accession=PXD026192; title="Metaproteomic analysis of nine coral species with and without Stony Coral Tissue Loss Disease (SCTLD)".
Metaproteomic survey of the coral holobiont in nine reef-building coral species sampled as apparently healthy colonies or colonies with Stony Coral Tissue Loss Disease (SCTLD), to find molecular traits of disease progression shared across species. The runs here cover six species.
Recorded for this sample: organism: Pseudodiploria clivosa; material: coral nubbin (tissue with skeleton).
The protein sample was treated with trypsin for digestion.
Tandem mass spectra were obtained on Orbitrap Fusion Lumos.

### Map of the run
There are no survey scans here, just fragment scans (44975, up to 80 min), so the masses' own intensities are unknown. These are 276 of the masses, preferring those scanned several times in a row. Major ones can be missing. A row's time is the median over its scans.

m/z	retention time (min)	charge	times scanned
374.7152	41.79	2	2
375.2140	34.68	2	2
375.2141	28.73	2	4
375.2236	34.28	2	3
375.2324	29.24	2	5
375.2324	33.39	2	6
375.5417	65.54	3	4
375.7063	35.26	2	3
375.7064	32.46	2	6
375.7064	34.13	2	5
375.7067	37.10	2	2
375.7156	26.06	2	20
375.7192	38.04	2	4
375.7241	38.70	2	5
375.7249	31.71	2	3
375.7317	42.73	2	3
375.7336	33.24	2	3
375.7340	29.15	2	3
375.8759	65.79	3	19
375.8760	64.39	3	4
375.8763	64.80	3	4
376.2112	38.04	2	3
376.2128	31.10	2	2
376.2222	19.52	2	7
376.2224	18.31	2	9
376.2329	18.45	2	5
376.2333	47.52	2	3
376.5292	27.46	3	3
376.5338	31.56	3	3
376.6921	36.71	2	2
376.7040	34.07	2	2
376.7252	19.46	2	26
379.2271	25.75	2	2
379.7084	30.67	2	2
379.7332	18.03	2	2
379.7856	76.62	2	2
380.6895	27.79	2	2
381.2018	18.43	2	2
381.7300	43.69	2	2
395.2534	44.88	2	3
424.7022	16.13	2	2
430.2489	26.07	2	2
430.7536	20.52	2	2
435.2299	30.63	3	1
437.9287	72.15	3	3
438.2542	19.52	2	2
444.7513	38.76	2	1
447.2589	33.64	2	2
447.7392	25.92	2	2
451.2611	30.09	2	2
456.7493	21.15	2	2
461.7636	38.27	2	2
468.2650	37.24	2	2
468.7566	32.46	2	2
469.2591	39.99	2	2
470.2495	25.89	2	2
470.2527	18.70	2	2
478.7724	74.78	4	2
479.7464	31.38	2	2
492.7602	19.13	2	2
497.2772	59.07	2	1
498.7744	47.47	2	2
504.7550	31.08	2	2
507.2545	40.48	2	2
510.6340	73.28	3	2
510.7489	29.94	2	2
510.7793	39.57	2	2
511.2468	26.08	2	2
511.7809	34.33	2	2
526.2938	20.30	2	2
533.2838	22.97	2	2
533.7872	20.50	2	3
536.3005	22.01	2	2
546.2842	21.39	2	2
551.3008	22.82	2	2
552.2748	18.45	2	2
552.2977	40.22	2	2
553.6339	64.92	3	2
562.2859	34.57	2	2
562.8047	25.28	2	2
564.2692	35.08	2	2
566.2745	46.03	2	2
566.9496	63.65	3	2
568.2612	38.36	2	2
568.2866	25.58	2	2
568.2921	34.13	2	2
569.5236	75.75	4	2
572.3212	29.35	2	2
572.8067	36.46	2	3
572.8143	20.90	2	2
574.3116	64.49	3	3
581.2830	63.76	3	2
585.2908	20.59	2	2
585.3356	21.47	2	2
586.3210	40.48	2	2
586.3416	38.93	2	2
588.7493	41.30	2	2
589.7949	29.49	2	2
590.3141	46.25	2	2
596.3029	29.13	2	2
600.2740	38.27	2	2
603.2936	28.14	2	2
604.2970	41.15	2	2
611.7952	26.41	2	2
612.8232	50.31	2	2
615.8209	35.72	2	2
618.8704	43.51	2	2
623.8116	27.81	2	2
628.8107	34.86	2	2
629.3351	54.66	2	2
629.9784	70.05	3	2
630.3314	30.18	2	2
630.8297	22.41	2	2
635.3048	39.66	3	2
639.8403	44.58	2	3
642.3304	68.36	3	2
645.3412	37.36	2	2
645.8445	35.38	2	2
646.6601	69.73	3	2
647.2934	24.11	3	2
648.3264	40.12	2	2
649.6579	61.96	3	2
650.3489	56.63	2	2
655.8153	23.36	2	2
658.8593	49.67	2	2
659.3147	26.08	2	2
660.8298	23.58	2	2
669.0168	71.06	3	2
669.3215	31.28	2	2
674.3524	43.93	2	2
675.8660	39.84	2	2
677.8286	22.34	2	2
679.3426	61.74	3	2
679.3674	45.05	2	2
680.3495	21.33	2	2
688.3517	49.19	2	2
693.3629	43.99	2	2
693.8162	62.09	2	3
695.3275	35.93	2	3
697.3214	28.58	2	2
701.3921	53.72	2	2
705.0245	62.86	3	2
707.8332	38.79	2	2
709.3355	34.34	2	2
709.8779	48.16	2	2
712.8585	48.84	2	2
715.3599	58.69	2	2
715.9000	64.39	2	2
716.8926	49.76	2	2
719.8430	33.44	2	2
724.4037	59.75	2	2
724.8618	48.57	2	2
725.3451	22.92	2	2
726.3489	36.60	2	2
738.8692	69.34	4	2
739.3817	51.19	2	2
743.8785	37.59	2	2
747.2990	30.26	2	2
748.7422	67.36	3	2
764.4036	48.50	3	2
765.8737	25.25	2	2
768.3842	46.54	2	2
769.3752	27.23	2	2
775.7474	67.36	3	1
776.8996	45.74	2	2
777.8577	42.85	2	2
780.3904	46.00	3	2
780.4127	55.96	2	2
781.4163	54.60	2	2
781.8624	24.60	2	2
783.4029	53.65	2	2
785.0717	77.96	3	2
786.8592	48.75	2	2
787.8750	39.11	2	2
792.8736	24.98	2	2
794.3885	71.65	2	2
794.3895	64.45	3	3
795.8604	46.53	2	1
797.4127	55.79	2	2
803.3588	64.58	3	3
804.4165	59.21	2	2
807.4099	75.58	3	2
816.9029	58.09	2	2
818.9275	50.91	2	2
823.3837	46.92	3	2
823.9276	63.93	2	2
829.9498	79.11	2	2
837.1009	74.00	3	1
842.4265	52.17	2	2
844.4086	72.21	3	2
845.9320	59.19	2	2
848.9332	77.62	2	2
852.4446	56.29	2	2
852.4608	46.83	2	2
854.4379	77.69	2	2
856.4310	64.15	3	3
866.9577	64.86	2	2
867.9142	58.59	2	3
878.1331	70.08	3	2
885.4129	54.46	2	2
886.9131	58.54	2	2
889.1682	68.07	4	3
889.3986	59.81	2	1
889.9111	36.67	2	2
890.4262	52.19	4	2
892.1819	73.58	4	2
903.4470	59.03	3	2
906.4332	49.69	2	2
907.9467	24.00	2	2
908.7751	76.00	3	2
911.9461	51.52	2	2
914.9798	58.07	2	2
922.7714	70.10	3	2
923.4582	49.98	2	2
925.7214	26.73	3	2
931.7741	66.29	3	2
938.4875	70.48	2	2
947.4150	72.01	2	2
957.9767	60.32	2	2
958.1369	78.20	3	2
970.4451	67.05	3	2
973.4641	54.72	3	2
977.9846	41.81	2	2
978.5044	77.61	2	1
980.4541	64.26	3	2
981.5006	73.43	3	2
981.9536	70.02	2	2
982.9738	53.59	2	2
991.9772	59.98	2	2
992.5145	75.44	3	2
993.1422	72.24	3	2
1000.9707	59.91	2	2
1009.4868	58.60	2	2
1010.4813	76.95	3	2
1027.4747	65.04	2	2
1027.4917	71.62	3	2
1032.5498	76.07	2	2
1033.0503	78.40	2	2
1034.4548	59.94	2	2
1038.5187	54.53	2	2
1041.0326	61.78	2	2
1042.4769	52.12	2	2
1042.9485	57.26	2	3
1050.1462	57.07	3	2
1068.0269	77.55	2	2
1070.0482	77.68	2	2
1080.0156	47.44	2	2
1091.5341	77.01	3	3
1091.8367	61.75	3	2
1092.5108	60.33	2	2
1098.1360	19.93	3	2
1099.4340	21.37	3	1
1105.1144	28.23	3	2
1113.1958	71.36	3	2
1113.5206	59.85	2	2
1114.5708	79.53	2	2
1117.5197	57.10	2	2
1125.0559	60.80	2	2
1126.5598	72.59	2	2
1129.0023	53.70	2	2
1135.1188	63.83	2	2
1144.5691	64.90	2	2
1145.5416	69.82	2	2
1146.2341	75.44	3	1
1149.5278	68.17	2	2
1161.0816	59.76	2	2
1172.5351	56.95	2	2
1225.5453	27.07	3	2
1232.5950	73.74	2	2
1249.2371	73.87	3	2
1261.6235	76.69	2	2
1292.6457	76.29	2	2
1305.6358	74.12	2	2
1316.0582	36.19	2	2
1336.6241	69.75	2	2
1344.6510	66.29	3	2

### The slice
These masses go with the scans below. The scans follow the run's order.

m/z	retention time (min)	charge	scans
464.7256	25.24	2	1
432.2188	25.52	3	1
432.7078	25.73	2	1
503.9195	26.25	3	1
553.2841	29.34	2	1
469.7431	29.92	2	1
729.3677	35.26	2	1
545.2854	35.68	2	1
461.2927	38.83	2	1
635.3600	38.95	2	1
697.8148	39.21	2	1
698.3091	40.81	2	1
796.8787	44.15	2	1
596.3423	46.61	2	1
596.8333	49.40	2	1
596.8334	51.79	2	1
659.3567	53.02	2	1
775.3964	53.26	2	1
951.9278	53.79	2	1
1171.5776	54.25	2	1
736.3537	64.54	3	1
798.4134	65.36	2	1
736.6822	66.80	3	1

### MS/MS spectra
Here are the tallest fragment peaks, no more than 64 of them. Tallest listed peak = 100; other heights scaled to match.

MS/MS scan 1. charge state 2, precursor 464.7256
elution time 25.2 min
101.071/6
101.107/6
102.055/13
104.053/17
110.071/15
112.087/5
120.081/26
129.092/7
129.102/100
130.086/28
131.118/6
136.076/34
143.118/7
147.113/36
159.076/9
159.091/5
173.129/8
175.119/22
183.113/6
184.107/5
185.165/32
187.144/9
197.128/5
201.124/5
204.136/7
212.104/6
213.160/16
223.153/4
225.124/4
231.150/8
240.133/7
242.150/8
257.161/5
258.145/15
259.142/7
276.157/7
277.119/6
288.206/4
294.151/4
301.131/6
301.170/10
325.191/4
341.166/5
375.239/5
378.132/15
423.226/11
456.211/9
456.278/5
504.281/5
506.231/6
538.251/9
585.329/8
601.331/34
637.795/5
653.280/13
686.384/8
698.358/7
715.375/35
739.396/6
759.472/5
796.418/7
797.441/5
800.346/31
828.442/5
Peptide call: KFDDFEK
ID confidence: 99%
Fragment assignments:
101.071/6 none
101.107/6 a1
102.055/13 imm. E
104.053/17 none
110.071/15 none
112.087/5 none
120.081/26 imm. F
129.092/7 none
129.102/100 y1-H2O
130.086/28 y1-NH3
131.118/6 none
136.076/34 none
143.118/7 none
147.113/36 y1
159.076/9 none
159.091/5 none
173.129/8 none
175.119/22 none
183.113/6 none
184.107/5 none
185.165/32 none
187.144/9 none
197.128/5 none
201.124/5 none
204.136/7 none
212.104/6 none
213.160/16 none
223.153/4 none
225.124/4 none
231.150/8 none
240.133/7 none
242.150/8 none
257.161/5 none
258.145/15 y2-H2O
259.142/7 b2-NH3
276.157/7 y2
277.119/6 none
288.206/4 none
294.151/4 none
301.131/6 none
301.170/10 none
325.191/4 none
341.166/5 none
375.239/5 none
378.132/15 internal-FDD
423.226/11 y3
456.211/9 precursor-NH3 2+
456.278/5 none
504.281/5 none
506.231/6 b4
538.251/9 y4
585.329/8 none
601.331/34 none
637.795/5 none
653.280/13 y5
686.384/8 none
698.358/7 none
715.375/35 none
739.396/6 none
759.472/5 none
796.418/7 none
797.441/5 none
800.346/31 y6
828.442/5 none

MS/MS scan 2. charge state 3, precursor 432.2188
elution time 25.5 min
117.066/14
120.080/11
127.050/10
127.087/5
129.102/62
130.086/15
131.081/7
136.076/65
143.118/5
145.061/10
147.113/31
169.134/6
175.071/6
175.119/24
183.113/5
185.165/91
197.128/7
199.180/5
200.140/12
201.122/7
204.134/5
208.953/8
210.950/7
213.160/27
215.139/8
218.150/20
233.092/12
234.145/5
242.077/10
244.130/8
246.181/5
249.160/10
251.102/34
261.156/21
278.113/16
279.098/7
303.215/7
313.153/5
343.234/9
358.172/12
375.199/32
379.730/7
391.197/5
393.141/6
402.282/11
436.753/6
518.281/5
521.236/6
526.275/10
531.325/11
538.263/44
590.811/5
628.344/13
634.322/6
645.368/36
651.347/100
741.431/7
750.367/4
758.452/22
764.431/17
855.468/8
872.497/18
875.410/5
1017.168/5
Peptide call: GSDYNLNEVKR
ID confidence: 99%
Fragment assignments:
117.066/14 a2
120.080/11 none
127.050/10 b2-H2O
127.087/5 none
129.102/62 none
130.086/15 none
131.081/7 none
136.076/65 imm. Y
143.118/5 none
145.061/10 b2
147.113/31 none
169.134/6 none
175.071/6 none
175.119/24 y1
183.113/5 none
185.165/91 none
197.128/7 none
199.180/5 none
200.140/12 none
201.122/7 none
204.134/5 none
208.953/8 none
210.950/7 none
213.160/27 none
215.139/8 none
218.150/20 none
233.092/12 none
234.145/5 none
242.077/10 b3-H2O
244.130/8 none
246.181/5 none
249.160/10 none
251.102/34 none
261.156/21 none
278.113/16 none
279.098/7 none
303.215/7 y2
313.153/5 none
343.234/9 none
358.172/12 none
375.199/32 none
379.730/7 y6 2+
391.197/5 internal-YNL
393.141/6 internal-DYN
402.282/11 y3
436.753/6 y7 2+
518.281/5 y8 2+
521.236/6 none
526.275/10 none
531.325/11 y4
538.263/44 none
590.811/5 none
628.344/13 y5-NH3
634.322/6 none
645.368/36 y5
651.347/100 none
741.431/7 y6-NH3
750.367/4 none
758.452/22 y6
764.431/17 none
855.468/8 y7-NH3
872.497/18 y7
875.410/5 none
1017.168/5 none

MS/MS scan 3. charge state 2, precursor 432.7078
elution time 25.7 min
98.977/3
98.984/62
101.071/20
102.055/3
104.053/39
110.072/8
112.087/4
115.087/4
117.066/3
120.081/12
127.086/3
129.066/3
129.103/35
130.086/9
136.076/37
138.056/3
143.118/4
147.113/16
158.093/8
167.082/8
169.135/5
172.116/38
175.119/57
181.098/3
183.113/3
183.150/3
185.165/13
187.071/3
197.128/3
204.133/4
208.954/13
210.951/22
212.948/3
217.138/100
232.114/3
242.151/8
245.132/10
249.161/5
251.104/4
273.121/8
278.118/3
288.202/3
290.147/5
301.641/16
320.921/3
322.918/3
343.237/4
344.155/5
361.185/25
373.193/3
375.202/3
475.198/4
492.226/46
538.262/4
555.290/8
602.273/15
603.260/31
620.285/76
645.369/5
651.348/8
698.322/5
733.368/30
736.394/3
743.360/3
Peptide call: MLQMADR
ID confidence: 99%
Fragment assignments:
98.977/3 none
98.984/62 none
101.071/20 imm. Q
102.055/3 none
104.053/39 imm. M
110.072/8 none
112.087/4 imm. R-NH3
115.087/4 none
117.066/3 none
120.081/12 none
127.086/3 none
129.066/3 none
129.103/35 none
130.086/9 none
136.076/37 none
138.056/3 none
143.118/4 none
147.113/16 none
158.093/8 y1-NH3
167.082/8 none
169.135/5 none
172.116/38 none
175.119/57 y1
181.098/3 none
183.113/3 none
183.150/3 none
185.165/13 none
187.071/3 internal-AD
197.128/3 none
204.133/4 none
208.954/13 none
210.951/22 none
212.948/3 none
217.138/100 a2
232.114/3 none
242.151/8 internal-LQ
245.132/10 b2
249.161/5 none
251.104/4 none
273.121/8 y2-NH3
278.118/3 none
288.202/3 none
290.147/5 y2
301.641/16 y5-H2O 2+
320.921/3 none
322.918/3 none
343.237/4 none
344.155/5 y3-NH3
361.185/25 y3
373.193/3 b3
375.202/3 none
475.198/4 y4-NH3
492.226/46 y4
538.262/4 none
555.290/8 none
602.273/15 y5-H2O
603.260/31 y5-NH3
620.285/76 y5
645.369/5 none
651.348/8 none
698.322/5 none
733.368/30 y6
736.394/3 none
743.360/3 none

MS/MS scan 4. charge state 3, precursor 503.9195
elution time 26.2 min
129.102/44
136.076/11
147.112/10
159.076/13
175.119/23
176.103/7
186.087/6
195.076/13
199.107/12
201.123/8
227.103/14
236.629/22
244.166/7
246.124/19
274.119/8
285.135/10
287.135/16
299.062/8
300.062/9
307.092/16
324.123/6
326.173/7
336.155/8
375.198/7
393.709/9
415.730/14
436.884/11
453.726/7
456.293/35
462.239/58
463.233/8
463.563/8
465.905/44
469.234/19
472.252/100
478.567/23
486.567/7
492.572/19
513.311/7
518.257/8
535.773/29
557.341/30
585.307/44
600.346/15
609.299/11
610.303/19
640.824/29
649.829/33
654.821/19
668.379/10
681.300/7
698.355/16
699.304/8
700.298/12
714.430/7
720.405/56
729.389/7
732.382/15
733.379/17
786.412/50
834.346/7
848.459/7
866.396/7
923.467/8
Peptide call: NPEVFHGEKPAER
ID confidence: 99%
Fragment assignments:
129.102/44 none
136.076/11 none
147.112/10 none
159.076/13 none
175.119/23 y1
176.103/7 none
186.087/6 none
195.076/13 b2-NH3
199.107/12 internal-PE-CO
201.123/8 none
227.103/14 internal-PE
236.629/22 y4 2+
244.166/7 none
246.124/19 none
274.119/8 none
285.135/10 internal-FH
287.135/16 y2-NH3
299.062/8 none
300.062/9 none
307.092/16 none
324.123/6 b3-NH3
326.173/7 internal-PEV
336.155/8 none
375.198/7 y3
393.709/9 y7 2+
415.730/14 none
436.884/11 none
453.726/7 y8-NH3 2+
456.293/35 none
462.239/58 y8 2+
463.233/8 none
463.563/8 none
465.905/44 y12 3+
469.234/19 none
472.252/100 y4
478.567/23 none
486.567/7 none
492.572/19 none
513.311/7 none
518.257/8 none
535.773/29 y9 2+
557.341/30 none
585.307/44 y10 2+
600.346/15 y5
609.299/11 none
610.303/19 internal-PEVFH
640.824/29 y11-H2O 2+
649.829/33 y11 2+
654.821/19 none
668.379/10 none
681.300/7 none
698.355/16 y12 2+
699.304/8 none
700.298/12 none
714.430/7 none
720.405/56 none
729.389/7 y6
732.382/15 none
733.379/17 none
786.412/50 y7
834.346/7 none
848.459/7 none
866.396/7 none
923.467/8 y8

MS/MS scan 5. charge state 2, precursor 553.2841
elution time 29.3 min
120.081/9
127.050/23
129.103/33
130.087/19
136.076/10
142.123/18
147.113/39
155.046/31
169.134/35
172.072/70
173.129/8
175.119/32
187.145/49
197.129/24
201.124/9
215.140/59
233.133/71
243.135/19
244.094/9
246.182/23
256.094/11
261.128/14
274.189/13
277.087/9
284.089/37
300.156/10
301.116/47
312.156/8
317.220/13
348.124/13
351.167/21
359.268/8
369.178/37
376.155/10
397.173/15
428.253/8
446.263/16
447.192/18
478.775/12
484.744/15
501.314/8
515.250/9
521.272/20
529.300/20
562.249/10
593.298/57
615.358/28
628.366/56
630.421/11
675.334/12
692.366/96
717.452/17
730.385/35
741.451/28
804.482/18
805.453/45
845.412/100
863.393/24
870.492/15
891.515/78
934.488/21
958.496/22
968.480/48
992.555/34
Peptide call: GNELVM[Oxidation]EAVK
ID confidence: 99%
Fragment assignments:
120.081/9 none
127.050/23 none
129.103/33 y1-H2O
130.087/19 y1-NH3
136.076/10 none
142.123/18 none
147.113/39 y1
155.046/31 b2-NH3
169.134/35 none
172.072/70 b2
173.129/8 none
175.119/32 none
187.145/49 none
197.129/24 none
201.124/9 none
215.140/59 none
233.133/71 none
243.135/19 none
244.094/9 none
246.182/23 y2
256.094/11 none
261.128/14 none
274.189/13 none
277.087/9 none
284.089/37 b3-NH3
300.156/10 internal-EAV
301.116/47 b3
312.156/8 none
317.220/13 y3
348.124/13 internal-M[Oxidation]EA
351.167/21 none
359.268/8 none
369.178/37 none
376.155/10 none
397.173/15 b4-NH3
428.253/8 y4-H2O
446.263/16 y4
447.192/18 internal-VM[Oxidation]EA
478.775/12 none
484.744/15 none
501.314/8 none
515.250/9 none
521.272/20 none
529.300/20 y5-CH4SO
562.249/10 none
593.298/57 y5
615.358/28 none
628.366/56 y6-CH4SO
630.421/11 none
675.334/12 y6-NH3
692.366/96 y6
717.452/17 none
730.385/35 none
741.451/28 y7-CH4SO
804.482/18 none
805.453/45 y7
845.412/100 none
863.393/24 none
870.492/15 y8-CH4SO
891.515/78 none
934.488/21 y8
958.496/22 none
968.480/48 none
992.555/34 none
Likely co-fragmented peptide: M[Oxidation]LDDNNLVR (2+), giving y1 175.119, b2 261.128, y2 274.189, b3 376.155, y4 501.314, y5 615.358, y6 730.385, y7 845.412, y8 958.496

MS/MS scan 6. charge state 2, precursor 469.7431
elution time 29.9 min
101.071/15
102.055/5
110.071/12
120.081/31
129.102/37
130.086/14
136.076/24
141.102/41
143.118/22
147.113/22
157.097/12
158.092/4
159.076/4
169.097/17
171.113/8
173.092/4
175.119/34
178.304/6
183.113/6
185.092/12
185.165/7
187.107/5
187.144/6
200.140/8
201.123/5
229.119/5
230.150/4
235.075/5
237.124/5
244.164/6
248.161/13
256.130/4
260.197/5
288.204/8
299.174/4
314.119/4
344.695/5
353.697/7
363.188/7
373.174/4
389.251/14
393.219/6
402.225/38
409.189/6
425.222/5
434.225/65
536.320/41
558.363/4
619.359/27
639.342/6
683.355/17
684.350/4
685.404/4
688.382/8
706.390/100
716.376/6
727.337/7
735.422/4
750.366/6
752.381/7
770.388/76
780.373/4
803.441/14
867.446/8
Peptide call: APSM[Oxidation]FTIR
ID confidence: 99%
Fragment assignments:
101.071/15 none
102.055/5 none
110.071/12 none
120.081/31 imm. F
129.102/37 none
130.086/14 none
136.076/24 none
141.102/41 a2
143.118/22 none
147.113/22 none
157.097/12 internal-PS-CO
158.092/4 y1-NH3
159.076/4 none
169.097/17 b2
171.113/8 none
173.092/4 none
175.119/34 y1
178.304/6 none
183.113/6 none
185.092/12 internal-PS
185.165/7 none
187.107/5 none
187.144/6 none
200.140/8 none
201.123/5 none
229.119/5 none
230.150/4 none
235.075/5 internal-SM[Oxidation]
237.124/5 none
244.164/6 none
248.161/13 none
256.130/4 b3
260.197/5 none
288.204/8 y2
299.174/4 none
314.119/4 none
344.695/5 none
353.697/7 none
363.188/7 none
373.174/4 none
389.251/14 y3
393.219/6 none
402.225/38 y7-CH4SO 2+
409.189/6 none
425.222/5 y7-H2O 2+
434.225/65 y7 2+
536.320/41 y4
558.363/4 none
619.359/27 y5-CH4SO
639.342/6 none
683.355/17 y5
684.350/4 none
685.404/4 none
688.382/8 none
706.390/100 y6-CH4SO
716.376/6 none
727.337/7 none
735.422/4 none
750.366/6 none
752.381/7 y6-H2O
770.388/76 y6
780.373/4 none
803.441/14 y7-CH4SO
867.446/8 y7

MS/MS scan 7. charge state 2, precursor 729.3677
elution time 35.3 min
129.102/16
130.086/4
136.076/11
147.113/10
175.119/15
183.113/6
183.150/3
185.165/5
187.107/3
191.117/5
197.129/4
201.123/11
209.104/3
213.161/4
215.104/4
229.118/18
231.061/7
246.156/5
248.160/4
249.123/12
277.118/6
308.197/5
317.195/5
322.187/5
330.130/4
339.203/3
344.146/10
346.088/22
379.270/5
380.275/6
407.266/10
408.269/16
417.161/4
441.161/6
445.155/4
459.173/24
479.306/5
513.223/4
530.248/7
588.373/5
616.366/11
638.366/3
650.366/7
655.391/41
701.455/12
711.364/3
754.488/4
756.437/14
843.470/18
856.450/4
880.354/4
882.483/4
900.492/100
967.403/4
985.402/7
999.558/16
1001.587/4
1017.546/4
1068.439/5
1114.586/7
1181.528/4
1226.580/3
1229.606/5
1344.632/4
Peptide call: LN[Deamidated]N[Deamidated]DVGSTPIQAAR
ID confidence: 99%
Fragment assignments:
129.102/16 none
130.086/4 none
136.076/11 none
147.113/10 none
175.119/15 y1
183.113/6 none
183.150/3 none
185.165/5 none
187.107/3 internal-DV-CO
191.117/5 none
197.129/4 none
201.123/11 a2
209.104/3 none
213.161/4 none
215.104/4 internal-DV
229.118/18 b2
231.061/7 internal-N[Deamidated]N[Deamidated]
246.156/5 y2
248.160/4 none
249.123/12 none
277.118/6 none
308.197/5 none
317.195/5 y3
322.187/5 none
330.130/4 internal-N[Deamidated]DV
339.203/3 internal-PIQ
344.146/10 b3
346.088/22 internal-N[Deamidated]N[Deamidated]D
379.270/5 none
380.275/6 none
407.266/10 none
408.269/16 none
417.161/4 none
441.161/6 b4-H2O
445.155/4 internal-N[Deamidated]N[Deamidated]DV
459.173/24 b4
479.306/5 none
513.223/4 none
530.248/7 none
588.373/5 none
616.366/11 none
638.366/3 y6-NH3
650.366/7 none
655.391/41 y6
701.455/12 none
711.364/3 none
754.488/4 none
756.437/14 y7
843.470/18 y8
856.450/4 none
880.354/4 none
882.483/4 y9-H2O
900.492/100 y9
967.403/4 none
985.402/7 none
999.558/16 y10
1001.587/4 none
1017.546/4 none
1068.439/5 none
1114.586/7 y11
1181.528/4 none
1226.580/3 none
1229.606/5 y12
1344.632/4 y13

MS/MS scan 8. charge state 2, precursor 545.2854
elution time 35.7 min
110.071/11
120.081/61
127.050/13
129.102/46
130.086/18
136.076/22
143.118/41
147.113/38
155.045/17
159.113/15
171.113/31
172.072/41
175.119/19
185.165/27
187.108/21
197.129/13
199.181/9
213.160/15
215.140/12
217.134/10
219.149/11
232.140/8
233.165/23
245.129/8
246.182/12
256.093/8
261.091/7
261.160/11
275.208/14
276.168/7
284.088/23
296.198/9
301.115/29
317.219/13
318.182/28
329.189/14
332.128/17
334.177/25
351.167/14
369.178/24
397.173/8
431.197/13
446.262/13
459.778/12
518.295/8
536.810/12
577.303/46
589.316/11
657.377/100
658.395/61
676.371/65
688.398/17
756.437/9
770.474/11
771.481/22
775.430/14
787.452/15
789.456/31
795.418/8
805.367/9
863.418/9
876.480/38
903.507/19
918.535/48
Compared with scan 5, the neutral mass is about 16.00 Da lighter. Recurring here: that scan's b2, b3, y1, y2, y3 and y4. Moved by the same mass: scan 5's y5 to 577.303, y6 to 676.371, y7 to 789.456.
Peptide call: GNELVMEAVK
ID confidence: 99%
Fragment assignments:
110.071/11 none
120.081/61 none
127.050/13 none
129.102/46 y1-H2O
130.086/18 y1-NH3
136.076/22 none
143.118/41 none
147.113/38 y1
155.045/17 b2-NH3
159.113/15 none
171.113/31 none
172.072/41 b2
175.119/19 none
185.165/27 none
187.108/21 none
197.129/13 none
199.181/9 none
213.160/15 none
215.140/12 none
217.134/10 none
219.149/11 none
232.140/8 none
233.165/23 none
245.129/8 none
246.182/12 y2
256.093/8 none
261.091/7 none
261.160/11 none
275.208/14 none
276.168/7 none
284.088/23 b3-NH3
296.198/9 none
301.115/29 b3
317.219/13 y3
318.182/28 none
329.189/14 none
332.128/17 internal-MEA
334.177/25 none
351.167/14 none
369.178/24 none
397.173/8 b4-NH3
431.197/13 internal-VMEA
446.262/13 y4
459.778/12 none
518.295/8 none
536.810/12 none
577.303/46 y5
589.316/11 none
657.377/100 none
658.395/61 none
676.371/65 y6
688.398/17 none
756.437/9 none
770.474/11 none
771.481/22 none
775.430/14 none
787.452/15 none
789.456/31 y7
795.418/8 none
805.367/9 none
863.418/9 none
876.480/38 none
903.507/19 none
918.535/48 none

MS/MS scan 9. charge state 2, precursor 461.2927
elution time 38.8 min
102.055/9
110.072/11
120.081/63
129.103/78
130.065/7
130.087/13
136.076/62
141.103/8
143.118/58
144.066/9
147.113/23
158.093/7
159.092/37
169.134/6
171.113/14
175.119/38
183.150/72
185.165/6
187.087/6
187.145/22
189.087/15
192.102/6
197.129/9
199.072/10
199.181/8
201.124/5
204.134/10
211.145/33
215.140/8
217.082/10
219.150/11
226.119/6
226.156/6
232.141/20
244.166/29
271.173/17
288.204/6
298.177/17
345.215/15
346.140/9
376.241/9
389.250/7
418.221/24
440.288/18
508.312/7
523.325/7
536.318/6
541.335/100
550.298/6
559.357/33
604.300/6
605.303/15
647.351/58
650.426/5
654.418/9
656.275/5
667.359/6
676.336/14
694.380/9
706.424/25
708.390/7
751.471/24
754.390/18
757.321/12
Peptide call: GIPLPVTPK
ID confidence: 99%
Fragment assignments:
102.055/9 none
110.072/11 none
120.081/63 none
129.103/78 y1-H2O
130.065/7 none
130.087/13 y1-NH3
136.076/62 none
141.103/8 none
143.118/58 a2
144.066/9 none
147.113/23 y1
158.093/7 none
159.092/37 none
169.134/6 none
171.113/14 b2
175.119/38 none
183.150/72 none
185.165/6 none
187.087/6 none
187.145/22 none
189.087/15 none
192.102/6 none
197.129/9 none
199.072/10 none
199.181/8 none
201.124/5 none
204.134/10 none
211.145/33 none
215.140/8 none
217.082/10 none
219.150/11 none
226.119/6 none
226.156/6 y2-H2O
232.141/20 none
244.166/29 y2
271.173/17 y5 2+
288.204/6 none
298.177/17 internal-PVT
345.215/15 y3
346.140/9 none
376.241/9 y7 2+
389.250/7 none
418.221/24 none
440.288/18 none
508.312/7 internal-PLPVT
523.325/7 y5-H2O
536.318/6 none
541.335/100 y5
550.298/6 none
559.357/33 b6-H2O
604.300/6 none
605.303/15 none
647.351/58 none
650.426/5 none
654.418/9 y6
656.275/5 none
667.359/6 none
676.336/14 none
694.380/9 none
706.424/25 none
708.390/7 none
751.471/24 y7
754.390/18 none
757.321/12 none

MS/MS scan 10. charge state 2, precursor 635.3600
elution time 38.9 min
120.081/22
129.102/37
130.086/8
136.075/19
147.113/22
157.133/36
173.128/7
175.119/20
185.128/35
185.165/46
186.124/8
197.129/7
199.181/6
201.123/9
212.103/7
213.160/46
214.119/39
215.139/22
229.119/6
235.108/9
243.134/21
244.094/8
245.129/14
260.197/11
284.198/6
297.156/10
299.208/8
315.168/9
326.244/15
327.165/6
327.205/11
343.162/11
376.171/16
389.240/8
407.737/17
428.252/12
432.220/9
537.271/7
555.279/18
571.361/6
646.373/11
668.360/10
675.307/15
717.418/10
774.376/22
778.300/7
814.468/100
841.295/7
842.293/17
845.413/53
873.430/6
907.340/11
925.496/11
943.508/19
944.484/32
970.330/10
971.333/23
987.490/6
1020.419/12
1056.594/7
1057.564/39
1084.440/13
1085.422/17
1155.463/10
Peptide call: GGVLEPAGTVEIK
ID confidence: 99%
Fragment assignments:
120.081/22 none
129.102/37 y1-H2O
130.086/8 y1-NH3
136.075/19 none
147.113/22 y1
157.133/36 none
173.128/7 none
175.119/20 none
185.128/35 none
185.165/46 none
186.124/8 a3
197.129/7 none
199.181/6 none
201.123/9 none
212.103/7 none
213.160/46 none
214.119/39 b3
215.139/22 none
229.119/6 none
235.108/9 none
243.134/21 none
244.094/8 none
245.129/14 none
260.197/11 y2
284.198/6 none
297.156/10 none
299.208/8 a4
315.168/9 none
326.244/15 none
327.165/6 internal-PAGT
327.205/11 b4
343.162/11 none
376.171/16 none
389.240/8 y3
407.737/17 y8 2+
428.252/12 none
432.220/9 none
537.271/7 none
555.279/18 internal-PAGTVE
571.361/6 none
646.373/11 y6
668.360/10 none
675.307/15 none
717.418/10 y7
774.376/22 none
778.300/7 none
814.468/100 y8
841.295/7 none
842.293/17 none
845.413/53 none
873.430/6 none
907.340/11 none
925.496/11 y9-H2O
943.508/19 y9
944.484/32 none
970.330/10 none
971.333/23 none
987.490/6 none
1020.419/12 none
1056.594/7 y10
1057.564/39 none
1084.440/13 none
1085.422/17 none
1155.463/10 none

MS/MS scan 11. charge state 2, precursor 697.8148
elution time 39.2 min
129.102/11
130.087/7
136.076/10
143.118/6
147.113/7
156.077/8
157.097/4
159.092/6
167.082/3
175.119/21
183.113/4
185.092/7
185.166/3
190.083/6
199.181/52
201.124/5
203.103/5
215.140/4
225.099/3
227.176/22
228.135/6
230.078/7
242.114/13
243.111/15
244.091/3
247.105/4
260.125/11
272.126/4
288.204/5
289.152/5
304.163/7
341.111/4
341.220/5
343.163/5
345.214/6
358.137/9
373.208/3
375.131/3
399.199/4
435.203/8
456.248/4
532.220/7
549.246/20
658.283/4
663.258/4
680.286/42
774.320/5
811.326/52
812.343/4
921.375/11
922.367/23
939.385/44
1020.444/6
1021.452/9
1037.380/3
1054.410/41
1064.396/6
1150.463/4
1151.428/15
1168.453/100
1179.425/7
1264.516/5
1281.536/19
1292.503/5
Peptide call: ILNDQMMNMER
ID confidence: 99%
Fragment assignments:
129.102/11 none
130.087/7 none
136.076/10 none
143.118/6 none
147.113/7 none
156.077/8 none
157.097/4 none
159.092/6 none
167.082/3 none
175.119/21 y1
183.113/4 none
185.092/7 none
185.166/3 none
190.083/6 none
199.181/52 a2
201.124/5 none
203.103/5 none
215.140/4 none
225.099/3 none
227.176/22 b2
228.135/6 internal-LN
230.078/7 internal-ND
242.114/13 none
243.111/15 none
244.091/3 internal-DQ
247.105/4 none
260.125/11 none
272.126/4 none
288.204/5 none
289.152/5 none
304.163/7 y2
341.111/4 none
341.220/5 b3
343.163/5 internal-LND
345.214/6 none
358.137/9 internal-NDQ
373.208/3 none
375.131/3 internal-DQM
399.199/4 none
435.203/8 y3
456.248/4 b4
532.220/7 y4-NH3
549.246/20 y4
658.283/4 none
663.258/4 y5-NH3
680.286/42 y5
774.320/5 none
811.326/52 y6
812.343/4 none
921.375/11 y7-H2O
922.367/23 y7-NH3
939.385/44 y7
1020.444/6 none
1021.452/9 none
1037.380/3 y8-NH3
1054.410/41 y8
1064.396/6 none
1150.463/4 none
1151.428/15 y9-NH3
1168.453/100 y9
1179.425/7 none
1264.516/5 y10-NH3
1281.536/19 y10
1292.503/5 none

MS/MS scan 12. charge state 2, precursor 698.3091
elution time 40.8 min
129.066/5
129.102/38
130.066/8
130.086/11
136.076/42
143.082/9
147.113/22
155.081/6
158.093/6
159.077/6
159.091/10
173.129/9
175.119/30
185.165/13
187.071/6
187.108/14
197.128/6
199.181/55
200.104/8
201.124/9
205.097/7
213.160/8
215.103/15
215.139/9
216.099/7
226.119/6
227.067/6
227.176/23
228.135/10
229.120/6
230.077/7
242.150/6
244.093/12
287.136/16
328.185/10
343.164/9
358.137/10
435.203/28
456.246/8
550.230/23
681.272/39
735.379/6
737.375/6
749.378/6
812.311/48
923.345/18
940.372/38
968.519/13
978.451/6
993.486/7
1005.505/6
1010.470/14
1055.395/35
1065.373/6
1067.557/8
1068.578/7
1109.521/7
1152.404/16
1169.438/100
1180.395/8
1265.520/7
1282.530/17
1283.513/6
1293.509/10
Against scan 11, the neutral mass is about 0.99 Da heavier. Recurring here: that scan's b2, b4, y1 and y3. Moved by the same mass: scan 11's y4 to 550.230, y5 to 681.272, y6 to 812.311, y7 to 940.372, y8 to 1055.395.
Peptide call: ILNDQMMN[Deamidated]MER
ID confidence: 99%
Fragment assignments:
129.066/5 none
129.102/38 none
130.066/8 none
130.086/11 none
136.076/42 none
143.082/9 none
147.113/22 none
155.081/6 none
158.093/6 y1-NH3
159.077/6 none
159.091/10 none
173.129/9 none
175.119/30 y1
185.165/13 none
187.071/6 none
187.108/14 none
197.128/6 none
199.181/55 a2
200.104/8 none
201.124/9 none
205.097/7 none
213.160/8 none
215.103/15 none
215.139/9 none
216.099/7 internal-DQ-CO
226.119/6 none
227.067/6 none
227.176/23 b2
228.135/10 internal-LN
229.120/6 none
230.077/7 internal-ND
242.150/6 none
244.093/12 internal-DQ
287.136/16 y2-NH3
328.185/10 none
343.164/9 internal-LND
358.137/10 internal-NDQ
435.203/28 y3
456.246/8 b4
550.230/23 y4
681.272/39 y5
735.379/6 none
737.375/6 none
749.378/6 none
812.311/48 y6
923.345/18 y7-NH3
940.372/38 y7
968.519/13 none
978.451/6 none
993.486/7 none
1005.505/6 none
1010.470/14 none
1055.395/35 y8
1065.373/6 none
1067.557/8 none
1068.578/7 none
1109.521/7 none
1152.404/16 y9-NH3
1169.438/100 y9
1180.395/8 none
1265.520/7 none
1282.530/17 y10
1283.513/6 none
1293.509/10 none

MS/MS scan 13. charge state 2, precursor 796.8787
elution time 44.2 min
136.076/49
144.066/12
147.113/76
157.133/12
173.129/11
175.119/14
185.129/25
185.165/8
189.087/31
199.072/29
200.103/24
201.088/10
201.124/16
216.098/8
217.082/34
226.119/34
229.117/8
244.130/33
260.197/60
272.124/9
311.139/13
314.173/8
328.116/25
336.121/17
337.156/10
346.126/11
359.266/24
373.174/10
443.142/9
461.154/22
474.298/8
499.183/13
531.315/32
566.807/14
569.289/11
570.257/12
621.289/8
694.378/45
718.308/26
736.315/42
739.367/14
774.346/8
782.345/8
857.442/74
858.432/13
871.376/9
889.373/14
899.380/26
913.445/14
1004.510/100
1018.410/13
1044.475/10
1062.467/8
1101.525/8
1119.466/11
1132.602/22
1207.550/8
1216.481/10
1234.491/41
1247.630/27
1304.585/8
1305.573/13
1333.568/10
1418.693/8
Peptide call: N[Deamidated]TEDKFYYGDVLK
ID confidence: 99%
Fragment assignments:
136.076/49 imm. Y
144.066/12 none
147.113/76 y1
157.133/12 none
173.129/11 none
175.119/14 none
185.129/25 none
185.165/8 none
189.087/31 a2
199.072/29 b2-H2O
200.103/24 none
201.088/10 none
201.124/16 none
216.098/8 none
217.082/34 b2
226.119/34 none
229.117/8 none
244.130/33 internal-DK
260.197/60 y2
272.124/9 internal-GDV
311.139/13 internal-FY
314.173/8 none
328.116/25 b3-H2O
336.121/17 internal-YGD
337.156/10 none
346.126/11 b3
359.266/24 y3
373.174/10 internal-EDK
443.142/9 b4-H2O
461.154/22 b4
474.298/8 y4
499.183/13 internal-YYGD
531.315/32 y5
566.807/14 y9 2+
569.289/11 none
570.257/12 none
621.289/8 none
694.378/45 y6
718.308/26 b6-H2O
736.315/42 b6
739.367/14 y12 2+
774.346/8 none
782.345/8 none
857.442/74 y7
858.432/13 none
871.376/9 none
889.373/14 none
899.380/26 b7
913.445/14 none
1004.510/100 y8
1018.410/13 none
1044.475/10 none
1062.467/8 none
1101.525/8 none
1119.466/11 b9
1132.602/22 y9
1207.550/8 none
1216.481/10 b10-H2O
1234.491/41 b10
1247.630/27 y10
1304.585/8 none
1305.573/13 a11
1333.568/10 b11
1418.693/8 none

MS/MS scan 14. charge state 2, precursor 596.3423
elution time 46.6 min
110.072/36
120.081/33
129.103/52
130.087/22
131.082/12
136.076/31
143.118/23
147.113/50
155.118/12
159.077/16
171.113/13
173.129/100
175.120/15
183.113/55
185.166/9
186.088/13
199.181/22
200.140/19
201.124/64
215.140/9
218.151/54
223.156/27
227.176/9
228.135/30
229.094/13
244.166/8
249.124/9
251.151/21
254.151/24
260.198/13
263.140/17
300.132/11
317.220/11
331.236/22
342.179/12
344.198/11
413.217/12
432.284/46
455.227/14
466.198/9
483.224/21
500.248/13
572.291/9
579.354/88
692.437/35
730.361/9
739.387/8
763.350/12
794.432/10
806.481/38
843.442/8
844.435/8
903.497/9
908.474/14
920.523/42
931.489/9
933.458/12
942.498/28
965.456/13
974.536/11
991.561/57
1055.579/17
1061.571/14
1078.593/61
Peptide call: LSANNIFTIAK
ID confidence: 99%
Fragment assignments:
110.072/36 none
120.081/33 imm. F
129.103/52 y1-H2O
130.087/22 y1-NH3
131.082/12 internal-SA-CO
136.076/31 none
143.118/23 none
147.113/50 y1
155.118/12 none
159.077/16 internal-SA
171.113/13 none
173.129/100 a2
175.120/15 none
183.113/55 b2-H2O
185.166/9 none
186.088/13 internal-AN
199.181/22 none
200.140/19 y2-H2O
201.124/64 b2
215.140/9 internal-TI
218.151/54 y2
223.156/27 none
227.176/9 none
228.135/30 internal-NI
229.094/13 internal-NN
244.166/8 a3
249.124/9 internal-FT
251.151/21 none
254.151/24 b3-H2O
260.198/13 none
263.140/17 none
300.132/11 internal-ANN
317.220/11 none
331.236/22 y3
342.179/12 internal-NNI
344.198/11 none
413.217/12 internal-ANNI
432.284/46 y4
455.227/14 none
466.198/9 none
483.224/21 b5-NH3
500.248/13 b5
572.291/9 none
579.354/88 y5
692.437/35 y6
730.361/9 none
739.387/8 none
763.350/12 none
794.432/10 none
806.481/38 y7
843.442/8 b8-H2O
844.435/8 none
903.497/9 y8-NH3
908.474/14 none
920.523/42 y8
931.489/9 none
933.458/12 none
942.498/28 none
965.456/13 none
974.536/11 b9
991.561/57 y9
1055.579/17 none
1061.571/14 y10-NH3
1078.593/61 y10

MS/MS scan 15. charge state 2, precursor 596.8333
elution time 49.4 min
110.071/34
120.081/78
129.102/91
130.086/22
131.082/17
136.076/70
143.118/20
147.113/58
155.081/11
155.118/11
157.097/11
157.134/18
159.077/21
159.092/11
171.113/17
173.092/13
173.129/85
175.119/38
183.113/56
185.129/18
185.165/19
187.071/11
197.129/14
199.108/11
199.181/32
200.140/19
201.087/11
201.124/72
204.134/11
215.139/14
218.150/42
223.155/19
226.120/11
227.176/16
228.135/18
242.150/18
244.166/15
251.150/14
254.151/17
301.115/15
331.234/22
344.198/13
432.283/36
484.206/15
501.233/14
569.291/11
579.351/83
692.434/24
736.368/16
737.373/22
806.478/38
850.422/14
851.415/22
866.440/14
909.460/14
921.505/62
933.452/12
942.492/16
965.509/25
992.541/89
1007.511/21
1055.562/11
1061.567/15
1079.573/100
Compared with scan 14, the neutral mass is about 0.98 Da heavier. Recurring here: scan 14's b2, y1, y2, y3, y4, y5, y6 and y7. Shifted by that mass: that scan's b5 to 501.233, y8 to 921.505, y9 to 992.541, y10 to 1079.573.
Peptide call: LSAN[Deamidated]NIFTIAK
ID confidence: 95%
Fragment assignments:
110.071/34 none
120.081/78 imm. F
129.102/91 y1-H2O
130.086/22 y1-NH3
131.082/17 internal-SA-CO
136.076/70 none
143.118/20 none
147.113/58 y1
155.081/11 none
155.118/11 none
157.097/11 none
157.134/18 internal-IA-CO
159.077/21 internal-SA
159.092/11 none
171.113/17 none
173.092/13 none
173.129/85 a2
175.119/38 none
183.113/56 b2-H2O
185.129/18 internal-IA
185.165/19 none
187.071/11 internal-AN[Deamidated]
197.129/14 internal-TI-H2O
199.108/11 none
199.181/32 none
200.140/19 y2-H2O
201.087/11 none
201.124/72 b2
204.134/11 none
215.139/14 internal-TI
218.150/42 y2
223.155/19 none
226.120/11 none
227.176/16 none
228.135/18 internal-NI
242.150/18 none
244.166/15 a3
251.150/14 none
254.151/17 b3-H2O
301.115/15 internal-AN[Deamidated]N
331.234/22 y3
344.198/13 none
432.283/36 y4
484.206/15 b5-NH3
501.233/14 b5
569.291/11 none
579.351/83 y5
692.434/24 y6
736.368/16 none
737.373/22 none
806.478/38 y7
850.422/14 none
851.415/22 none
866.440/14 none
909.460/14 none
921.505/62 y8
933.452/12 none
942.492/16 none
965.509/25 none
992.541/89 y9
1007.511/21 none
1055.562/11 none
1061.567/15 y10-H2O
1079.573/100 y10

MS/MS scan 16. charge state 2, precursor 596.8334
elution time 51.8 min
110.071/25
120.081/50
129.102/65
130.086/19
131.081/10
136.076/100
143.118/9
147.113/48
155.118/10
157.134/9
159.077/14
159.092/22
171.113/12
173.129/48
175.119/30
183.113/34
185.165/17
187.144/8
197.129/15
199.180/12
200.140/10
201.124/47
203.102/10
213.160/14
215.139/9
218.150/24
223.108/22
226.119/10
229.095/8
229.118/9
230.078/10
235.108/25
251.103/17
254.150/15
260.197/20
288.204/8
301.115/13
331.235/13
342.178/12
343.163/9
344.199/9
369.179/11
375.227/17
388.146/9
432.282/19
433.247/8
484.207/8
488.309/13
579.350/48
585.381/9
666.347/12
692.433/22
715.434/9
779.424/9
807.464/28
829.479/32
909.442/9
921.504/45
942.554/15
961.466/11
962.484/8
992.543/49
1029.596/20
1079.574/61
Same precursor as scan 15, but 2 min later. A modification may sit on another residue here, which would move the fragments between the two sites. Shared peaks include scan 15's y2, y3, y4, y5, y6, y8, y9 and y10.
Peptide call: LSANN[Deamidated]IFTIAK
ID confidence: 98%
Fragment assignments:
110.071/25 none
120.081/50 imm. F
129.102/65 y1-H2O
130.086/19 y1-NH3
131.081/10 internal-SA-CO
136.076/100 none
143.118/9 none
147.113/48 y1
155.118/10 none
157.134/9 none
159.077/14 internal-SA
159.092/22 none
171.113/12 none
173.129/48 a2
175.119/30 none
183.113/34 b2-H2O
185.165/17 none
187.144/8 internal-TI-CO
197.129/15 internal-TI-H2O
199.180/12 none
200.140/10 y2-H2O
201.124/47 b2
203.102/10 none
213.160/14 none
215.139/9 internal-TI
218.150/24 y2
223.108/22 none
226.119/10 none
229.095/8 none
229.118/9 internal-N[Deamidated]I
230.078/10 internal-NN[Deamidated]
235.108/25 none
251.103/17 none
254.150/15 b3-H2O
260.197/20 none
288.204/8 none
301.115/13 internal-ANN[Deamidated]
331.235/13 y3
342.178/12 none
343.163/9 internal-NN[Deamidated]I
344.199/9 none
369.179/11 b4-NH3
375.227/17 none
388.146/9 internal-SANN[Deamidated]
432.282/19 y4
433.247/8 internal-FTIA
484.207/8 b5-NH3
488.309/13 none
579.350/48 y5
585.381/9 none
666.347/12 none
692.433/22 y6
715.434/9 none
779.424/9 none
807.464/28 y7
829.479/32 none
909.442/9 none
921.504/45 y8
942.554/15 none
961.466/11 none
962.484/8 none
992.543/49 y9
1029.596/20 none
1079.574/61 y10

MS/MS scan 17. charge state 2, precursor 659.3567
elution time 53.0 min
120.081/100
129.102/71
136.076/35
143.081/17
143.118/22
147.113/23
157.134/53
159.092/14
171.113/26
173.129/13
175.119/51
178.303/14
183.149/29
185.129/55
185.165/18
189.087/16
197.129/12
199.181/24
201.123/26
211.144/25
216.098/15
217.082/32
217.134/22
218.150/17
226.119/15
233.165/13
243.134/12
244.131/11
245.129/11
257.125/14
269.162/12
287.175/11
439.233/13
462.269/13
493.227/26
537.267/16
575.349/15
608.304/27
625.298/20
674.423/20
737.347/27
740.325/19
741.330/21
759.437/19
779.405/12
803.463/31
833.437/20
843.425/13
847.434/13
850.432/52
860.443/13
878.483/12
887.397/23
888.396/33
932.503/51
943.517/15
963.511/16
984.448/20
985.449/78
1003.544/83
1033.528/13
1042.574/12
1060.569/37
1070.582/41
Peptide call: AGSVAEEVLSSIR
ID confidence: 99%
Fragment assignments:
120.081/100 none
129.102/71 none
136.076/35 none
143.081/17 none
143.118/22 none
147.113/23 none
157.134/53 none
159.092/14 none
171.113/26 none
173.129/13 none
175.119/51 y1
178.303/14 none
183.149/29 none
185.129/55 none
185.165/18 none
189.087/16 none
197.129/12 none
199.181/24 none
201.123/26 none
211.144/25 none
216.098/15 b3
217.082/32 none
217.134/22 none
218.150/17 none
226.119/15 none
233.165/13 none
243.134/12 none
244.131/11 none
245.129/11 none
257.125/14 none
269.162/12 none
287.175/11 none
439.233/13 none
462.269/13 y4
493.227/26 none
537.267/16 none
575.349/15 y5
608.304/27 none
625.298/20 none
674.423/20 y6
737.347/27 none
740.325/19 none
741.330/21 none
759.437/19 none
779.405/12 none
803.463/31 y7
833.437/20 none
843.425/13 none
847.434/13 none
850.432/52 none
860.443/13 none
878.483/12 none
887.397/23 none
888.396/33 none
932.503/51 y8
943.517/15 none
963.511/16 none
984.448/20 none
985.449/78 none
1003.544/83 y9
1033.528/13 none
1042.574/12 none
1060.569/37 none
1070.582/41 none

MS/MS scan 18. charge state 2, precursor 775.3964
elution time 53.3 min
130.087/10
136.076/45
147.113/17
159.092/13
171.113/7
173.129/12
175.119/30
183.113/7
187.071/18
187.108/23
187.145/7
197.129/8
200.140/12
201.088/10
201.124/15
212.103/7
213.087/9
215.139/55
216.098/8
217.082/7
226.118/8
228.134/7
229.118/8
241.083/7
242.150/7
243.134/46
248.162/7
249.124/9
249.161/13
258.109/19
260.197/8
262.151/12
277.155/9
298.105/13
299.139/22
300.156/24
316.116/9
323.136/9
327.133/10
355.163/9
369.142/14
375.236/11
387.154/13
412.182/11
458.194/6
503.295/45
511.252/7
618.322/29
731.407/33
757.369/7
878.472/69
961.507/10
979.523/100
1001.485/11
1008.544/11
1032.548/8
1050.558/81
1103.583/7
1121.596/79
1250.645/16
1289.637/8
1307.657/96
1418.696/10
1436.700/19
Peptide call: IEGEAATFLDQISR
ID confidence: 99%
Fragment assignments:
130.087/10 none
136.076/45 none
147.113/17 none
159.092/13 none
171.113/7 none
173.129/12 internal-IS-CO
175.119/30 y1
183.113/7 internal-IS-H2O
187.071/18 internal-EG
187.108/23 none
187.145/7 none
197.129/8 none
200.140/12 none
201.088/10 internal-EA
201.124/15 internal-IS
212.103/7 none
213.087/9 none
215.139/55 a2
216.098/8 none
217.082/7 none
226.118/8 none
228.134/7 none
229.118/8 internal-LD
241.083/7 none
242.150/7 internal-QI
243.134/46 b2
248.162/7 none
249.124/9 internal-TF
249.161/13 none
258.109/19 internal-GEA
260.197/8 none
262.151/12 y2
277.155/9 none
298.105/13 internal-EGE-H2O
299.139/22 none
300.156/24 b3
316.116/9 internal-EGE
323.136/9 none
327.133/10 none
355.163/9 none
369.142/14 none
375.236/11 y3
387.154/13 internal-EGEA
412.182/11 none
458.194/6 none
503.295/45 y4
511.252/7 none
618.322/29 y5
731.407/33 y6
757.369/7 none
878.472/69 y7
961.507/10 y8-H2O
979.523/100 y8
1001.485/11 none
1008.544/11 none
1032.548/8 y9-H2O
1050.558/81 y9
1103.583/7 y10-H2O
1121.596/79 y10
1250.645/16 y11
1289.637/8 none
1307.657/96 y12
1418.696/10 y13-H2O
1436.700/19 y13

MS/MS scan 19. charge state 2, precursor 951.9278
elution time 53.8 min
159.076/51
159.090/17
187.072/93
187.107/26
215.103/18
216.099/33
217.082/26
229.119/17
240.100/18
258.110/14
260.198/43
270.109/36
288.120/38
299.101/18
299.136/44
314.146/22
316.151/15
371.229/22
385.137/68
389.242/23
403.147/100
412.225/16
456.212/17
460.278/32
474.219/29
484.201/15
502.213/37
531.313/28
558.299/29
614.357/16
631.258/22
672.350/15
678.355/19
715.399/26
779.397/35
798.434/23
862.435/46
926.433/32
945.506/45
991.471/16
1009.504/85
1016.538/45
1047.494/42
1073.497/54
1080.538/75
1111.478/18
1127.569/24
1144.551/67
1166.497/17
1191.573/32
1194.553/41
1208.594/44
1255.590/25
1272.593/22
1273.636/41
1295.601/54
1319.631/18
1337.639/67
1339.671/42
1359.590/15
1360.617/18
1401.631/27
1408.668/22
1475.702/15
Peptide call: N[Deamidated]ATN[Deamidated]VEQSFMTM[Oxidation]AAEIK
ID confidence: 98%
Fragment assignments:
159.076/51 a2
159.090/17 none
187.072/93 b2
187.107/26 none
215.103/18 none
216.099/33 none
217.082/26 none
229.119/17 none
240.100/18 none
258.110/14 none
260.198/43 y2
270.109/36 b3-H2O
288.120/38 b3
299.101/18 none
299.136/44 none
314.146/22 none
316.151/15 internal-TN[Deamidated]V
371.229/22 y3-H2O
385.137/68 b4-H2O
389.242/23 y3
403.147/100 b4
412.225/16 none
456.212/17 none
460.278/32 y4
474.219/29 a5
484.201/15 b5-H2O
502.213/37 b5
531.313/28 y5
558.299/29 none
614.357/16 none
631.258/22 b6
672.350/15 none
678.355/19 y6
715.399/26 y7-CH4SO
779.397/35 y7
798.434/23 none
862.435/46 none
926.433/32 none
945.506/45 none
991.471/16 none
1009.504/85 none
1016.538/45 none
1047.494/42 none
1073.497/54 none
1080.538/75 y10-CH4SO
1111.478/18 none
1127.569/24 none
1144.551/67 y10
1166.497/17 none
1191.573/32 none
1194.553/41 none
1208.594/44 y11-CH4SO
1255.590/25 y11-NH3
1272.593/22 y11
1273.636/41 none
1295.601/54 none
1319.631/18 none
1337.639/67 y12-CH4SO
1339.671/42 none
1359.590/15 none
1360.617/18 none
1401.631/27 y12
1408.668/22 none
1475.702/15 none

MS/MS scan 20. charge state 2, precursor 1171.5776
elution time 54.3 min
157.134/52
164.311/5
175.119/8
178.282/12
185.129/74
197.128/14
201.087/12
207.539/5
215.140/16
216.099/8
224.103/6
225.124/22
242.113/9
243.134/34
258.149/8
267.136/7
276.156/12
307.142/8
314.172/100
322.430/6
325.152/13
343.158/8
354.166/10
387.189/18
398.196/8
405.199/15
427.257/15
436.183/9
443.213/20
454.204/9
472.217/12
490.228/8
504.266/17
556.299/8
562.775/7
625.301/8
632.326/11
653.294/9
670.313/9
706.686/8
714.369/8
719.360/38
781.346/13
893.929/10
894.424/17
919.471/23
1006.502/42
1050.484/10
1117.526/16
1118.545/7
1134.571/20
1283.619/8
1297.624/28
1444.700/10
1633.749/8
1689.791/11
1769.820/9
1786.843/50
Peptide call: no peptide assigned

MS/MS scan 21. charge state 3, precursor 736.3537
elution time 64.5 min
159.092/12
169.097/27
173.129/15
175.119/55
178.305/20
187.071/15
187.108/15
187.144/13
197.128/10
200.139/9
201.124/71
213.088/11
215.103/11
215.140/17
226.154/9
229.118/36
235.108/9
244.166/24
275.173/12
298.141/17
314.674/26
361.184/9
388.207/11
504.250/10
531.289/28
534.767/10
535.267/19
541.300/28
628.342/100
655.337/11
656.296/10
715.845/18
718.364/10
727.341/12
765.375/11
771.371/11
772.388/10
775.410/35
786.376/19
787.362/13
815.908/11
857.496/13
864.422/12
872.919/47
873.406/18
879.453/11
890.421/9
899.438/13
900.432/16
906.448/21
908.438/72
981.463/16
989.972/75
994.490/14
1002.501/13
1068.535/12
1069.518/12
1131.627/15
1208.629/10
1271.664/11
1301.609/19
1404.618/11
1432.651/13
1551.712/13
Peptide call: DLYANTVLSGGSTM[Oxidation]YSGIADR
ID confidence: 30%
Fragment assignments:
159.092/12 none
169.097/27 none
173.129/15 none
175.119/55 y1
178.305/20 none
187.071/15 none
187.108/15 none
187.144/13 none
197.128/10 none
200.139/9 none
201.124/71 a2
213.088/11 none
215.103/11 none
215.140/17 none
226.154/9 none
229.118/36 b2
235.108/9 none
244.166/24 none
275.173/12 none
298.141/17 none
314.674/26 none
361.184/9 y3
388.207/11 none
504.250/10 none
531.289/28 y5
534.767/10 none
535.267/19 none
541.300/28 none
628.342/100 none
655.337/11 none
656.296/10 none
715.845/18 y14 2+
718.364/10 none
727.341/12 none
765.375/11 y15 2+
771.371/11 none
772.388/10 none
775.410/35 none
786.376/19 none
787.362/13 none
815.908/11 y16 2+
857.496/13 none
864.422/12 y17-NH3 2+
872.919/47 y17 2+
873.406/18 none
879.453/11 none
890.421/9 none
899.438/13 y18-H2O 2+
900.432/16 none
906.448/21 none
908.438/72 y18 2+
981.463/16 y19-NH3 2+
989.972/75 y19 2+
994.490/14 none
1002.501/13 none
1068.535/12 none
1069.518/12 none
1131.627/15 none
1208.629/10 none
1271.664/11 none
1301.609/19 none
1404.618/11 none
1432.651/13 none
1551.712/13 none

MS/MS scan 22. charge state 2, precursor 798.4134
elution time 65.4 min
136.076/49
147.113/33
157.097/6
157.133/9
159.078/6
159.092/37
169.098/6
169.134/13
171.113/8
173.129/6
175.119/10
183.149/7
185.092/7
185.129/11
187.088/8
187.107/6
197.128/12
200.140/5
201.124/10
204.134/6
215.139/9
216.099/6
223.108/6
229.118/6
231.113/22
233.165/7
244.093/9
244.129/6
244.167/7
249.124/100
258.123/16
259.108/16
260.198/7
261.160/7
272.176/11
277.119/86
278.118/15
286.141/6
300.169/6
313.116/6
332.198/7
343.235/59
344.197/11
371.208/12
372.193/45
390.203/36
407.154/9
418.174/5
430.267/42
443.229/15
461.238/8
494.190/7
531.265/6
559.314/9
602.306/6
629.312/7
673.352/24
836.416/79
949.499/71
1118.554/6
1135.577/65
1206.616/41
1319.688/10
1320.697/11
Peptide call: not identified

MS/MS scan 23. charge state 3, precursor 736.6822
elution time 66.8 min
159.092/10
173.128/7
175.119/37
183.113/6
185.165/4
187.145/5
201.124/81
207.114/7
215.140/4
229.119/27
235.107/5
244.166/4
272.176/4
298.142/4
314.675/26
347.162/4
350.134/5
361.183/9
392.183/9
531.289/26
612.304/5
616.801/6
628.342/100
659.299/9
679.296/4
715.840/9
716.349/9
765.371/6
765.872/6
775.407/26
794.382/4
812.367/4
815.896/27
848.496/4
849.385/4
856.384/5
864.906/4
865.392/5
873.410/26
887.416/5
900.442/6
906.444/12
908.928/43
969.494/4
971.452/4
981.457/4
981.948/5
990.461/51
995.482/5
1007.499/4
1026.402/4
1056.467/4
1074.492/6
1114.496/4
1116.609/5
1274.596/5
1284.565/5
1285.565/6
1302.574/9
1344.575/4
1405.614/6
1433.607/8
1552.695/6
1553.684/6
Peptide call: DLYAN[Deamidated]TVLSGGSTM[Oxidation]YSGIADR
ID confidence: 95%
Fragment assignments:
159.092/10 none
173.128/7 none
175.119/37 y1
183.113/6 none
185.165/4 none
187.145/5 none
201.124/81 a2
207.114/7 internal-YA-CO
215.140/4 none
229.119/27 b2
235.107/5 internal-YA
244.166/4 none
272.176/4 none
298.142/4 none
314.675/26 none
347.162/4 none
350.134/5 internal-YAN[Deamidated]
361.183/9 y3
392.183/9 b3
531.289/26 y5
612.304/5 none
616.801/6 none
628.342/100 none
659.299/9 y13 2+
679.296/4 b6
715.840/9 y14 2+
716.349/9 none
765.371/6 y15 2+
765.872/6 y15 2+ M+1
775.407/26 none
794.382/4 none
812.367/4 none
815.896/27 y16 2+
848.496/4 none
849.385/4 none
856.384/5 none
864.906/4 y17-NH3 2+
865.392/5 none
873.410/26 y17 2+
887.416/5 none
900.442/6 none
906.444/12 none
908.928/43 y18 2+
969.494/4 none
971.452/4 none
981.457/4 y19-H2O 2+
981.948/5 y19-NH3 2+
990.461/51 y19 2+
995.482/5 none
1007.499/4 none
1026.402/4 none
1056.467/4 none
1074.492/6 none
1114.496/4 none
1116.609/5 none
1274.596/5 none
1284.565/5 none
1285.565/6 none
1302.574/9 none
1344.575/4 none
1405.614/6 none
1433.607/8 none
1552.695/6 none
1553.684/6 none

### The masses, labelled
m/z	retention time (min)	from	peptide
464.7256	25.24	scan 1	KFDDFEK
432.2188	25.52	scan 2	GSDYNLNEVKR
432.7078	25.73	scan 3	MLQMADR
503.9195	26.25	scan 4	NPEVFHGEKPAER
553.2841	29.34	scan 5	GNELVM[Oxidation]EAVK
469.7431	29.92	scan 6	APSM[Oxidation]FTIR
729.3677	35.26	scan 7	LN[Deamidated]N[Deamidated]DVGSTPIQAAR
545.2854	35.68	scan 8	GNELVMEAVK
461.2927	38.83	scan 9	GIPLPVTPK
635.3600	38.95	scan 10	GGVLEPAGTVEIK
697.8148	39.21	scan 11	ILNDQMMNMER
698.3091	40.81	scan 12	ILNDQMMN[Deamidated]MER
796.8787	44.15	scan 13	N[Deamidated]TEDKFYYGDVLK
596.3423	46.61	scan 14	LSANNIFTIAK
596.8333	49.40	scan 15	LSAN[Deamidated]NIFTIAK
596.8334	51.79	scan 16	LSANN[Deamidated]IFTIAK
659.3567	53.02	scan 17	AGSVAEEVLSSIR
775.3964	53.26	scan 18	IEGEAATFLDQISR
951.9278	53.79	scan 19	N[Deamidated]ATN[Deamidated]VEQSFMTM[Oxidation]AAEIK
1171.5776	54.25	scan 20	not assigned
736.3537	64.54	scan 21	DLYANTVLSGGSTM[Oxidation]YSGIADR (only a guess)
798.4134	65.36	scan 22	not assigned
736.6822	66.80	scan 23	DLYAN[Deamidated]TVLSGGSTM[Oxidation]YSGIADR